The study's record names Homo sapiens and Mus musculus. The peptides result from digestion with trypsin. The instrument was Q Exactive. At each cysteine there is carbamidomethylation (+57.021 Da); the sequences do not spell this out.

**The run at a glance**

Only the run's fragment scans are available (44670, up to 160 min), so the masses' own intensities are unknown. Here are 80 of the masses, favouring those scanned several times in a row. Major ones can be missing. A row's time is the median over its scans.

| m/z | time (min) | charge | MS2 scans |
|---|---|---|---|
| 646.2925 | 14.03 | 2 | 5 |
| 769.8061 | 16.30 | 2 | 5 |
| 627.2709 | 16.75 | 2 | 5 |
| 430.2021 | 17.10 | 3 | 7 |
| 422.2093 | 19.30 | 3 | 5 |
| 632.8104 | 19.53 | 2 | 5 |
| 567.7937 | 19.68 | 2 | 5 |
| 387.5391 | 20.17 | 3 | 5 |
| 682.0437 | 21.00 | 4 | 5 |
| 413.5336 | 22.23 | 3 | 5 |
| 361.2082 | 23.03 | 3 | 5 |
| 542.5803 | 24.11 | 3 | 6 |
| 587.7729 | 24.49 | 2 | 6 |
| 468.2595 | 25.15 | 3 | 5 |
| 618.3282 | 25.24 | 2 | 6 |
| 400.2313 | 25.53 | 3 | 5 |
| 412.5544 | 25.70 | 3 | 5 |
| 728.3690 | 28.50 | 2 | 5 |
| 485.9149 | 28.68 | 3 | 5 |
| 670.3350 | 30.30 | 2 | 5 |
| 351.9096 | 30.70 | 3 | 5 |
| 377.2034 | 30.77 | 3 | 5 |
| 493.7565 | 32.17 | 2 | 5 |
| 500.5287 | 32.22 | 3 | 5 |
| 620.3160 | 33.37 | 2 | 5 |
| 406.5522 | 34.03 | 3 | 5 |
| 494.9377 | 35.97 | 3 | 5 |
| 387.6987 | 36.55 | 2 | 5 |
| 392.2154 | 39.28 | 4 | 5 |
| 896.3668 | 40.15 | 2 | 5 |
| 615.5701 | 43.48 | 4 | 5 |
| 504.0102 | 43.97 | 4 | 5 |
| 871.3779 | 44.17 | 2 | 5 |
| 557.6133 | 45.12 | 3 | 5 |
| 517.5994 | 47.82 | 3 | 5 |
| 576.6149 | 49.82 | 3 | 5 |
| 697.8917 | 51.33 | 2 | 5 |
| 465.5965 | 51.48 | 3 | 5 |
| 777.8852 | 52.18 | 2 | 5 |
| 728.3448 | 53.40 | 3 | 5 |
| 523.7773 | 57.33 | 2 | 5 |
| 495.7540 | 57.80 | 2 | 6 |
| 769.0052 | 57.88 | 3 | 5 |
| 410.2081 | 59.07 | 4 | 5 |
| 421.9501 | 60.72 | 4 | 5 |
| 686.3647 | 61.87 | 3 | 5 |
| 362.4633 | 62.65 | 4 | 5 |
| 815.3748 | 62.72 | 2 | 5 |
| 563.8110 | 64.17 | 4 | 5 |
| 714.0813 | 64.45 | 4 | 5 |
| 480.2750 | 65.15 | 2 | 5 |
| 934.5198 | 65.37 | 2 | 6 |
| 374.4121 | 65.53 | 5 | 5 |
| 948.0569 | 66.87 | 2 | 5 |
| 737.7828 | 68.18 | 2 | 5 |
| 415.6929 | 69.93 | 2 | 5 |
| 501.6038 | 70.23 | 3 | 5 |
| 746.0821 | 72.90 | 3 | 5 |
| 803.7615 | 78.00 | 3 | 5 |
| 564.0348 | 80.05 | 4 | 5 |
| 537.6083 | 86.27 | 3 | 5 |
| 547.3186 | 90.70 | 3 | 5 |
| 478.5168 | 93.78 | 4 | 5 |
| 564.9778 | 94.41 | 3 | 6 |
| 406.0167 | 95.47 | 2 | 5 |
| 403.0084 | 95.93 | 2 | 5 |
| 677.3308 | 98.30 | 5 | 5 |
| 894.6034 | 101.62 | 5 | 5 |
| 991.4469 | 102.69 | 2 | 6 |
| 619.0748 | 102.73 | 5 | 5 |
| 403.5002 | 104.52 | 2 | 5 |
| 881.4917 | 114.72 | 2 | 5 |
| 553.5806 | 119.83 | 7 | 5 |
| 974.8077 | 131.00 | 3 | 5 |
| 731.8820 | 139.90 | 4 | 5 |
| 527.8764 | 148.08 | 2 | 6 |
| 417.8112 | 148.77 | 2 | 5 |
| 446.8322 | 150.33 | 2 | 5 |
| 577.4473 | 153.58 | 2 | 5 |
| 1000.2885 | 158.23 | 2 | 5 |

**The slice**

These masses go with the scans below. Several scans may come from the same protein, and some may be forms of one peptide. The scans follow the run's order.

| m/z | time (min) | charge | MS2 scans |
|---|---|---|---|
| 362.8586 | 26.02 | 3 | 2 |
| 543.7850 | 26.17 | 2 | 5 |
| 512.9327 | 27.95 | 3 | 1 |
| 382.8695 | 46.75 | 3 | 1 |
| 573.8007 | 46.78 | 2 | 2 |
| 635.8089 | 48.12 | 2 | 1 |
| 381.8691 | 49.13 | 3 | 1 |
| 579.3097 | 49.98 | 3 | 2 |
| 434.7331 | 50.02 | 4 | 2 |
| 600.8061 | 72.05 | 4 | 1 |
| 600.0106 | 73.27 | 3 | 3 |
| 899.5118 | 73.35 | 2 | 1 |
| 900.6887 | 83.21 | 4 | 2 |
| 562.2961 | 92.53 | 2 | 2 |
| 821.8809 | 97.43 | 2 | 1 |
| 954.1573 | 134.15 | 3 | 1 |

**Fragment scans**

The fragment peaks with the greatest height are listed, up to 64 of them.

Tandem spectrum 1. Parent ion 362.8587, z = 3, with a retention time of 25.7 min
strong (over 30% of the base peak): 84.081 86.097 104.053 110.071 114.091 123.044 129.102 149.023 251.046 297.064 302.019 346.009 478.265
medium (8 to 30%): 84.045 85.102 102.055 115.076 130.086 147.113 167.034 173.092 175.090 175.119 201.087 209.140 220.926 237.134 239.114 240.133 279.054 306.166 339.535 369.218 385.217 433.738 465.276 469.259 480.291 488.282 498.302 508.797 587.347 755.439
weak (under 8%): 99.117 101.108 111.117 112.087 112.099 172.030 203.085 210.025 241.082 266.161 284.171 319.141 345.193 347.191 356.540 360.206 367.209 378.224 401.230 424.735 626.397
Sequences that fit:
  MAEEKLTHK | almost certain, 99%
Identified fragments:
immonium E-H2O	84.045
immonium K-NH3	84.081
immonium L/I	86.097
immonium K	101.108
immonium E	102.055
immonium M	104.053
immonium H	110.071
y1-H2O	129.102
y1-NH3	130.086
y1	147.113
a2	175.090
b2	203.085
y2-H2O	266.161
y2	284.171
y3-H2O	367.209
y6-H2O(2+)	369.218
y6(2+)	378.224
y3	385.217
y7-H2O(2+)	433.738
y8-H2O(2+)	469.259
y8(2+)	478.265
y4-H2O	480.291
y4	498.302
y5	626.397
y6	755.439

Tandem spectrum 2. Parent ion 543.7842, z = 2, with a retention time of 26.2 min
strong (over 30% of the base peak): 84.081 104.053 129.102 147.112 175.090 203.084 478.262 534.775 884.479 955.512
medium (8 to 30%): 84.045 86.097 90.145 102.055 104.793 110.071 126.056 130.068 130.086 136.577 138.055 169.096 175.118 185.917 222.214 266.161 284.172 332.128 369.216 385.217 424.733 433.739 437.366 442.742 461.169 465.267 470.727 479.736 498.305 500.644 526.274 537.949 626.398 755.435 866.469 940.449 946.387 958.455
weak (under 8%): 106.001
Same neutral mass as scan 1, in a different charge state and at about the same time. Recurring here: scan 1's b2, y1, y2, y3, y4, y5, y6 and y8(2+).
Sequences that fit:
  MAEEKLTHK | almost certain, 99%
Identified fragments:
immonium E-H2O	84.045
immonium K-NH3	84.081
immonium L/I	86.097
immonium E	102.055
immonium M	104.053
immonium H	110.071
y1-H2O	129.102
y1-NH3	130.086
y1	147.112
a2	175.090
b2	203.084
y2-H2O	266.161
y2	284.172
b3	332.128
y6-H2O(2+)	369.216
y3	385.217
y7-H2O(2+)	433.739
y7(2+)	442.742
b4	461.169
b8(2+)	470.727
y8(2+)	478.262
y4	498.305
parent-H2O(2+)	534.775
y5	626.398
y6	755.435
y7-H2O	866.469
y7	884.479
b8	940.449
y8	955.512

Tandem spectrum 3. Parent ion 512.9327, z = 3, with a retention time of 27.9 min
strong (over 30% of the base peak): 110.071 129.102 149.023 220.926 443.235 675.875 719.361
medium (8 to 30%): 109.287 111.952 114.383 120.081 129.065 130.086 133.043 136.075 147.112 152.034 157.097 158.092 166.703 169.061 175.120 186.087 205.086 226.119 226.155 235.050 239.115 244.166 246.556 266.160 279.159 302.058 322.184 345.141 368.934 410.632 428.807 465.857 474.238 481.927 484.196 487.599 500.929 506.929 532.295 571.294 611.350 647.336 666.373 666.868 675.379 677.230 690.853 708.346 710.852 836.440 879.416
Sequences that fit:
  VGSTENIKHQPGGGR | almost certain, 99%
Identified fragments:
immonium H	110.071
a2	129.102
b2	157.097
y1-NH3	158.092
y1	175.120
b3-H2O	226.119
TEN internal	345.141
y5	443.235
parent-H2O(3+)	506.929
y10(2+)	532.295
y6	571.294
y12(2+)	647.336
y13(2+)	690.853
y7	708.346
y14-NH3(2+)	710.852
y14(2+)	719.361
y8	836.440

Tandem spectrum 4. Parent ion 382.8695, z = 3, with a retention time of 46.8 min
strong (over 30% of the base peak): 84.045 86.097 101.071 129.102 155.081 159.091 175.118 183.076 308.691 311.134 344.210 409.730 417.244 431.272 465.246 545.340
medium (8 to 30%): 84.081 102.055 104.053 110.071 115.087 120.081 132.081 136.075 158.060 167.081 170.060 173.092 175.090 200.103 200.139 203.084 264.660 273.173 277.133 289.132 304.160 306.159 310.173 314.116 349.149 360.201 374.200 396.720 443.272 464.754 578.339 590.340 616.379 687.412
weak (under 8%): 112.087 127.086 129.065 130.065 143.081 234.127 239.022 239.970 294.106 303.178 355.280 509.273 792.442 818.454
Sequences that fit:
  EAQMAAKLER | almost certain, 99%
Identified fragments:
immonium E-H2O	84.045
immonium K-NH3	84.081
immonium L/I	86.097
immonium Q	101.071
a1	102.055
immonium M	104.053
immonium R-NH3	112.087
AA-CO internal	115.087
AA internal	143.081
a2	173.092
MA-CO internal	175.090
y1	175.118
b2-H2O	183.076
AQ internal	200.103
AK internal	200.139
MA internal	203.084
y4-NH3(2+)	264.660
y4(2+)	273.173
y2	304.160
y5(2+)	308.691
b3-H2O	311.134
y6(2+)	344.210
y7(2+)	409.730
y3	417.244
y8-H2O(2+)	464.754
y8-NH3(2+)	465.246
y9(2+)	509.273
y4	545.340
y5	616.379
y6	687.412
y7	818.454

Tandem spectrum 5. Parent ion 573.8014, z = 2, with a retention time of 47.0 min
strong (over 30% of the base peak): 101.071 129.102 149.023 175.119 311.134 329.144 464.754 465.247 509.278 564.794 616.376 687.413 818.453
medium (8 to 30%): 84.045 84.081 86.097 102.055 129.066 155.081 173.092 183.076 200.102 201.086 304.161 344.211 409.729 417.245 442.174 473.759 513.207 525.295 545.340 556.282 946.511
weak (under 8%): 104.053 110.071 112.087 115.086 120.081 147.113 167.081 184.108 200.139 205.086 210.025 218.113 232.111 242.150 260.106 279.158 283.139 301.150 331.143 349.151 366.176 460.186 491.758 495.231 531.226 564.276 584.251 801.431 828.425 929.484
The same neutral mass as scan 4, in a different charge state and at about the same time. Shared peaks include scan 4's y3, y4, y5, y6, y6(2+), y7, y7(2+) and y9(2+).
Sequences that fit:
  EAQMAAKLER | almost certain, 99%
Identified fragments:
immonium E-H2O	84.045
immonium K-NH3	84.081
immonium L/I	86.097
immonium Q	101.071
a1	102.055
immonium M	104.053
immonium R-NH3	112.087
a2	173.092
y1	175.119
b2-H2O	183.076
AQ internal	200.102
AK internal	200.139
b2	201.086
QM-CO internal	232.111
QM internal	260.106
a3	301.150
y2	304.161
b3-H2O	311.134
b3	329.144
AQM internal	331.143
y6(2+)	344.211
y7(2+)	409.729
y3	417.245
b4-H2O	442.174
b4	460.186
y8-H2O(2+)	464.754
y8-NH3(2+)	465.247
y8(2+)	473.759
y9(2+)	509.278
b5-H2O	513.207
b5	531.226
y4	545.340
parent-H2O(2+)	564.794
b6-H2O	584.251
y5	616.376
y6	687.413
y7-NH3	801.431
y7	818.453
y8-NH3	929.484
y8	946.511

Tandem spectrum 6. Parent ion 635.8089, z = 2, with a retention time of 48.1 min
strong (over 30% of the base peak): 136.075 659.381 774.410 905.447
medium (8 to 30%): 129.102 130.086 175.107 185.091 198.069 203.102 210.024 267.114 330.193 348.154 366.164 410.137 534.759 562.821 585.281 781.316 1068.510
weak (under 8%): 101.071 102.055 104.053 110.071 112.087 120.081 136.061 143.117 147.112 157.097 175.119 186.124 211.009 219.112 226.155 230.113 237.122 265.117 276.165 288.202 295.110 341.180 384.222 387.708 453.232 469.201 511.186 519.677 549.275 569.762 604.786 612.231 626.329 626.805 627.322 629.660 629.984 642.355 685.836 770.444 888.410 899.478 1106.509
Sequences that fit:
  TTYMDPTGKTR | almost certain, 99%
Identified fragments:
immonium M	104.053
immonium R-NH3	112.087
immonium Y	136.075
a2	175.107
y1	175.119
b2-H2O	185.091
GK internal	186.124
b2	203.102
TY-CO internal	237.122
TY internal	265.117
YM-CO internal	267.114
y2	276.165
YM internal	295.110
y6(2+)	330.193
b3-H2O	348.154
b3	366.164
PTGK internal	384.222
y7(2+)	387.708
YMD internal	410.137
y8(2+)	453.232
TYMD internal	511.186
y9(2+)	534.759
y10(2+)	585.281
b5	612.231
parent-H2O(2+)	626.805
y6-NH3	642.355
y6	659.381
y7	774.410
y8	905.447
y9	1068.510

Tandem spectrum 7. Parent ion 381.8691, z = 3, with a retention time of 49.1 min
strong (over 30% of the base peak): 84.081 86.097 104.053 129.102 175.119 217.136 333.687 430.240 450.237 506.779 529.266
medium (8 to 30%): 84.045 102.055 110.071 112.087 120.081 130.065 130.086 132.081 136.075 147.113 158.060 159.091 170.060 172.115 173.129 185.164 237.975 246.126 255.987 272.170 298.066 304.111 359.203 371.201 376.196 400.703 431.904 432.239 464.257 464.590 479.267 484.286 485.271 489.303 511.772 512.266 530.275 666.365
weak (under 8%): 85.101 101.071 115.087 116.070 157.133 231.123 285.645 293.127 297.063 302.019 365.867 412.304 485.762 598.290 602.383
Sequences that fit:
  MLVRDPQER | almost certain, 98%
Identified fragments:
immonium E-H2O	84.045
immonium L/I	86.097
immonium Q	101.071
immonium E	102.055
immonium M	104.053
immonium R-NH3	112.087
y1	175.119
a2	217.136
VRD internal	371.201
parent-NH3(3+)	376.196
y6(2+)	400.703
y7(2+)	450.237
LVRD internal	484.286
y8(2+)	506.779
y4	529.266

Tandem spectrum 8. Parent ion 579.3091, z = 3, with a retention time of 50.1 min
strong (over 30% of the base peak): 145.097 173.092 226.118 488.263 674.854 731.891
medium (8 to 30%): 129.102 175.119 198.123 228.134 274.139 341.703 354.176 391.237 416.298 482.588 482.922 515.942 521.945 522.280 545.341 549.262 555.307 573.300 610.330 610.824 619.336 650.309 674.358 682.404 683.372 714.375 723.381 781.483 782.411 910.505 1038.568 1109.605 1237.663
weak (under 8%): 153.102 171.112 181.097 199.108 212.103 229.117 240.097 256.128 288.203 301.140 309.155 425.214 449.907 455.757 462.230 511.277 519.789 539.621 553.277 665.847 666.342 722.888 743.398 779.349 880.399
Sequences that fit:
  TATPQQAQEVHEKLR | almost certain, 99%
Identified fragments:
a2	145.097
TP-CO internal	171.112
b2	173.092
y1	175.119
TP-H2O internal	181.097
PQ-CO internal	198.123
TP internal	199.108
PQ internal	226.118
EV internal	229.117
b3-H2O	256.128
b3	274.139
y2	288.203
y5(2+)	341.703
PQQ internal	354.176
y6(2+)	391.237
y3	416.298
PQQA internal	425.214
y7(2+)	455.757
y12(3+)	488.263
y8-NH3(2+)	511.277
y8(2+)	519.789
y13(3+)	521.945
y13(3+) isotope	522.280
y4	545.341
PQQAQ internal	553.277
y9(2+)	555.307
parent-H2O(3+)	573.300
y10-H2O(2+)	610.330
y10-NH3(2+)	610.824
y10(2+)	619.336
y11-H2O(2+)	674.358
y11-NH3(2+)	674.854
y5	682.404
y11(2+)	683.372
y12-H2O(2+)	722.888
y12-NH3(2+)	723.381
y12(2+)	731.891
y13(2+)	782.411
y7	910.505
y8	1038.568
y9	1109.605
y10	1237.663

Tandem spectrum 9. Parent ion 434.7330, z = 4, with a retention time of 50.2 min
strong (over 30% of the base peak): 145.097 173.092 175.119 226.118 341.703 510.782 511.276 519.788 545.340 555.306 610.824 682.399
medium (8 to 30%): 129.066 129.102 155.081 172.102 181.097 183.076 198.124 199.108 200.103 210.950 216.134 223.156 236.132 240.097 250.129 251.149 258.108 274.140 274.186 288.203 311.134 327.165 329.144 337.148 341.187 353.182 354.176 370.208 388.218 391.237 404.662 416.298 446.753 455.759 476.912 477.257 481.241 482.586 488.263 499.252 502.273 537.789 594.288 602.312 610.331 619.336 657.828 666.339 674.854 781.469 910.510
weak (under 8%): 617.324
Same neutral mass as scan 8, at another charge and at about the same time. Recurring here: that scan's y5(2+), y6(2+), y7, y7(2+), y8(2+), y9(2+), y10(2+) and y12(3+).
Sequences that fit:
  TATPQQAQEVHEKLR | almost certain, 99%
Identified fragments:
a2	145.097
b2-H2O	155.081
b2	173.092
y1	175.119
TP-H2O internal	181.097
PQ-CO internal	198.124
TP internal	199.108
QA internal	200.103
PQ internal	226.118
QE-H2O internal	240.097
QE internal	258.108
b3	274.140
y2	288.203
AQE-H2O internal	311.134
TPQ internal	327.165
AQE internal	329.144
y5(2+)	341.703
b4-H2O	353.182
PQQ internal	354.176
y6(2+)	391.237
y3	416.298
y7-H2O(2+)	446.753
y7(2+)	455.759
b5-H2O	481.241
y12(3+)	488.263
b5	499.252
y8-H2O(2+)	510.782
y8-NH3(2+)	511.276
y8(2+)	519.788
y4	545.340
y9(2+)	555.306
y10-H2O(2+)	610.331
y10-NH3(2+)	610.824
y10(2+)	619.336
y11-NH3(2+)	674.854
y5	682.399
y6	781.469
y7	910.510

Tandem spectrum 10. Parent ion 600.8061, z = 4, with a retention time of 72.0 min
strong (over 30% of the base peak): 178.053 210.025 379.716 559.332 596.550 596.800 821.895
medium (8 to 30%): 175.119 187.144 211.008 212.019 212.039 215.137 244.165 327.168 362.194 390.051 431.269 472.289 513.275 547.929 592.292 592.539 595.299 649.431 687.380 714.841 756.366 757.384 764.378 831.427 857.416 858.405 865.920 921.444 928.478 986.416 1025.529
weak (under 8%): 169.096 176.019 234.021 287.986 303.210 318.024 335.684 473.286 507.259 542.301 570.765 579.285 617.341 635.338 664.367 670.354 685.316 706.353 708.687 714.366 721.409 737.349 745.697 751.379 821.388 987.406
Sequences that fit:
  MQEEVVRREEAAVDAQQQKR | almost certain, 99%
Identified fragments:
y1	175.119
y2	303.210
y5-NH3(2+)	335.684
y6(2+)	379.716
y3	431.269
y9-H2O(2+)	513.275
y4-NH3	542.301
y4	559.332
b9-NH3(2+)	570.765
b9(2+)	579.285
parent-NH3(4+)	596.550
parent-NH3(4+) isotope	596.800
y5-NH3	670.354
y5	687.380
y18(3+)	714.366
b12(2+)	714.841
y13-NH3(2+)	756.366
b13(2+)	764.378
b14(2+)	821.895
b15(2+)	857.416
b16(2+)	921.444
y9-H2O	1025.529

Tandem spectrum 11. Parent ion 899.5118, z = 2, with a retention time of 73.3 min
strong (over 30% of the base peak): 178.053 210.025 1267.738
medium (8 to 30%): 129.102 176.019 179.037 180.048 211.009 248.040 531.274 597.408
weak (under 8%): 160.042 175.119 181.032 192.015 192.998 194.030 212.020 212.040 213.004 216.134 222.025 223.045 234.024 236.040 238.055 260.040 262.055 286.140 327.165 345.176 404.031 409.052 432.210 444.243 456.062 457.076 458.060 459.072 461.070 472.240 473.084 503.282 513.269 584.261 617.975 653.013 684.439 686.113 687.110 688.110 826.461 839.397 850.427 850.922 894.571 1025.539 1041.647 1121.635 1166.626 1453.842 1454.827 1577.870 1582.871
Sequences that fit:
  SKESVPEFPLSPPKKK | almost certain, 99%
Identified fragments:
y1-H2O	129.102
b2	216.134
b3-H2O	327.165
b3	345.176
b4	432.210
KESV internal	444.243
a5	503.282
b5-H2O	513.269
b5	531.274
y5	597.408
y6	684.439
b15(2+)	826.461
y8	894.571
y9	1041.647
y11	1267.738
y13	1453.842
y14	1582.871

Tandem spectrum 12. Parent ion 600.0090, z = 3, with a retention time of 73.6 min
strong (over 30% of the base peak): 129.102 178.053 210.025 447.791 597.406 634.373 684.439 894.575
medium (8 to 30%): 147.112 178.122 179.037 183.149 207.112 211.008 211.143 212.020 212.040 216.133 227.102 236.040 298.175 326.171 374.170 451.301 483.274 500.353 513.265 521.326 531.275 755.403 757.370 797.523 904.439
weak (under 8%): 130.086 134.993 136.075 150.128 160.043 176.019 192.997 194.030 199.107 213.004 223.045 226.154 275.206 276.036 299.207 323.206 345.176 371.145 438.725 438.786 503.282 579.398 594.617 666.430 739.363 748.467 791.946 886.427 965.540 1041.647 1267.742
Same neutral mass as scan 11, in a different charge state and at about the same time. The peaks in common include scan 11's b2, b3, b5, y5, y6, y8, y9 and y11.
Sequences that fit:
  SKESVPEFPLSPPKKK | almost certain, 99%
Identified fragments:
y1-H2O	129.102
y1-NH3	130.086
y1	147.112
PL-CO internal	183.149
b2-NH3	199.107
PL internal	211.143
b2	216.133
PK internal	226.154
PE internal	227.102
y2	275.206
PLS internal	298.175
y5(2+)	299.207
PPK internal	323.206
VPE internal	326.171
b3	345.176
PEF internal	374.170
y8-H2O(2+)	438.786
y8(2+)	447.791
PPKK internal	451.301
y4	500.353
a5	503.282
b5-H2O	513.265
y9(2+)	521.326
b5	531.275
y5	597.406
y11(2+)	634.373
y6-H2O	666.430
y6	684.439
b7-H2O	739.363
b7	757.370
y14(2+)	791.946
y7	797.523
b8-H2O	886.427
y8	894.575
b8	904.439
y9	1041.647
y11	1267.742

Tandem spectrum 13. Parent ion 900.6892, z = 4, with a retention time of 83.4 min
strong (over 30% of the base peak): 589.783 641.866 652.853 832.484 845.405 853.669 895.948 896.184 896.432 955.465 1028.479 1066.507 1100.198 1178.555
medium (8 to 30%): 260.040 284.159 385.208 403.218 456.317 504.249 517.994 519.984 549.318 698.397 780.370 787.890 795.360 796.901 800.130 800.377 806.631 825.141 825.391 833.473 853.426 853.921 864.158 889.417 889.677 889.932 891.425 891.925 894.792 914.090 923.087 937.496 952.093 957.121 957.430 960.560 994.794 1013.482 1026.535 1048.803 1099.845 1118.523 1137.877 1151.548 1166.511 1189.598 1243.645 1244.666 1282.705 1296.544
Sequences that fit: no reliable match

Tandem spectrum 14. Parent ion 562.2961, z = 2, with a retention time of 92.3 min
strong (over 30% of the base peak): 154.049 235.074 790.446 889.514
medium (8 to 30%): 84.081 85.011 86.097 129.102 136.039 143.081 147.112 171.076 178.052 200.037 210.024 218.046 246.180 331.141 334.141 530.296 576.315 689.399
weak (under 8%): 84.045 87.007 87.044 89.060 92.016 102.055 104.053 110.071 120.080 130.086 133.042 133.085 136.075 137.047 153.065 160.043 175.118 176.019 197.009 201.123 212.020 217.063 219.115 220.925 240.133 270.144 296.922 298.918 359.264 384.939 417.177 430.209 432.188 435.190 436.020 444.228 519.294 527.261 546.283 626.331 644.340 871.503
Sequences that fit:
  SM(ox)VTLGCLVK | almost certain, 99%
Identified fragments:
immonium K-NH3	84.081
immonium L/I	86.097
immonium M	104.053
y1-H2O	129.102
y1-NH3	130.086
immonium C(cam)	133.042
y1	147.112
b2-CH4SO	171.076
VT internal	201.123
b2-H2O	217.063
b2	235.074
y2	246.180
b3-CH4SO	270.144
LGC internal	331.141
b3	334.141
y3	359.264
b4-H2O	417.177
GCLV internal	430.209
TLGC internal	432.188
b4	435.190
LGCL internal	444.228
y4	519.294
parent-CH4SO(2+)	530.296
y5	576.315
y6	689.399
y7	790.446
y8-H2O	871.503
y8	889.514

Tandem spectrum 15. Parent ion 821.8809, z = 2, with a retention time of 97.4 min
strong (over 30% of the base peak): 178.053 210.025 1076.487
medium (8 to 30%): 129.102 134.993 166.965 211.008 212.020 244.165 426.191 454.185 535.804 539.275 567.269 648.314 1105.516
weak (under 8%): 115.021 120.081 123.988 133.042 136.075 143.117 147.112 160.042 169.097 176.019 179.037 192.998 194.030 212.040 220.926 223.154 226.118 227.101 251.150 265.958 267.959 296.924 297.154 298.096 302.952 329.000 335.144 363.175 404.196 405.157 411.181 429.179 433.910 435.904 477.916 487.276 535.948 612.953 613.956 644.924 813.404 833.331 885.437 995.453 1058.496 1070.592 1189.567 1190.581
Sequences that fit:
  GVCHIPMAEPFCPK | highly likely, 90%
Identified fragments:
immonium F	120.081
a2	129.102
immonium C(cam)	133.042
y1	147.112
y2	244.165
y3	404.196
PFC internal	405.157
CHI internal	411.181
a4	426.191
PMAE internal	429.179
b4	454.185
a5	539.275
b5	567.269
y5	648.314
y9	1076.487
y10	1189.567
y10 isotope	1190.581

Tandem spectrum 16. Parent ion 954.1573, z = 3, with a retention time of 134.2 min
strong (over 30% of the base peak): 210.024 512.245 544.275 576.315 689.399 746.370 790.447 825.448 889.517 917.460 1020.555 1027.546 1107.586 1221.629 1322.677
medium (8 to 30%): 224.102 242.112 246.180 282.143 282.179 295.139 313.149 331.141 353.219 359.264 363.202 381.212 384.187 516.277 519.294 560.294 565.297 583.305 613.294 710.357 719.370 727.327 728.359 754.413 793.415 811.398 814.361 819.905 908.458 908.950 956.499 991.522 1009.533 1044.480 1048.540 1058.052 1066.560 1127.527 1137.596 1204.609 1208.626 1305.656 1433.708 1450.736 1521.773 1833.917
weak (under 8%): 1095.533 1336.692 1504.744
Against scan 14, the neutral mass is about 1736.87 Da heavier. Recurring here: scan 14's y2, y3, y4, y5, y6, y7 and y8.
Sequences that fit:
  TTPPSVYPLAPGSAAQTNSMVTLGCLVK | almost certain, 99%
Identified fragments:
PGS-H2O internal	224.102
PGS internal	242.112
y2	246.180
b3-H2O	282.143
PLA internal	282.179
APGS internal	313.149
LGC internal	331.141
y3	359.264
PPSV internal	381.212
PGSAA internal	384.187
PGSAAQ internal	512.245
y4	519.294
PPSVY internal	544.275
b6-H2O	565.297
y5	576.315
b6	583.305
y6	689.399
b7-H2O	728.359
b7	746.370
y7	790.447
y8	889.517
y18-H2O(2+)	908.458
y18-NH3(2+)	908.950
y18(2+)	917.460
b9	956.499
y9	1020.555
b10	1027.546
y21(2+)	1058.052
y10	1107.586
y11-NH3	1204.609
y11	1221.629
y12-NH3	1305.656
y12	1322.677
y13-NH3	1433.708
y13	1450.736
y14-NH3	1504.744
y14	1521.773
y18	1833.917

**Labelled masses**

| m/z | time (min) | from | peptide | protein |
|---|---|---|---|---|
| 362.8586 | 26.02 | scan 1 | MAEEKLTHK | STMN1 |
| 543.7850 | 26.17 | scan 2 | MAEEKLTHK | STMN1 |
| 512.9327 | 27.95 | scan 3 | VGSTENIKHQPGGGR | MAP4 |
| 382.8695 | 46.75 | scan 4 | EAQMAAKLER | STMN1 |
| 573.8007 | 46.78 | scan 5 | EAQMAAKLER | STMN1 |
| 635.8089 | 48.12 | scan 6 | TTYMDPTGKTR | NUDT5 |
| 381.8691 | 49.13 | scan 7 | MLVRDPQER | PAK6 |
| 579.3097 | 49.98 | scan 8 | TATPQQAQEVHEKLR | TPI1 |
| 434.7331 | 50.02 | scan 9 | TATPQQAQEVHEKLR | TPI1 |
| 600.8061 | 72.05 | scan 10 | MQEEVVRREEAAVDAQQQKR | PLEC |
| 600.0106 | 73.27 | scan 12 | SKESVPEFPLSPPKKK | STMN1 |
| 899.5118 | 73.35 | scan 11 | SKESVPEFPLSPPKKK | STMN1 |
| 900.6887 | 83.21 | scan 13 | unknown | - |
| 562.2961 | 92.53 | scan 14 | SM(ox)VTLGCLVK | Ighg1 |
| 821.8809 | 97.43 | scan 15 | GVCHIPMAEPFCPK | MTAP |
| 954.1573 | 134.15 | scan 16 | TTPPSVYPLAPGSAAQTNSMVTLGCLVK | Ighg1 |

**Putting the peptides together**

- Scans 1, 2, 4, 5, 11 and 12: 3 peptides of Stathmin (STMN1, P16949). These scans cover residues 28-43, 96-104 and 113-122 of its 149 residues.
- Scans 14 and 16: 2 peptides of Ig gamma-1 chain C region secreted form (Ighg1, P01868, Mus musculus). These scans cover residues 3-30 of its 324 residues.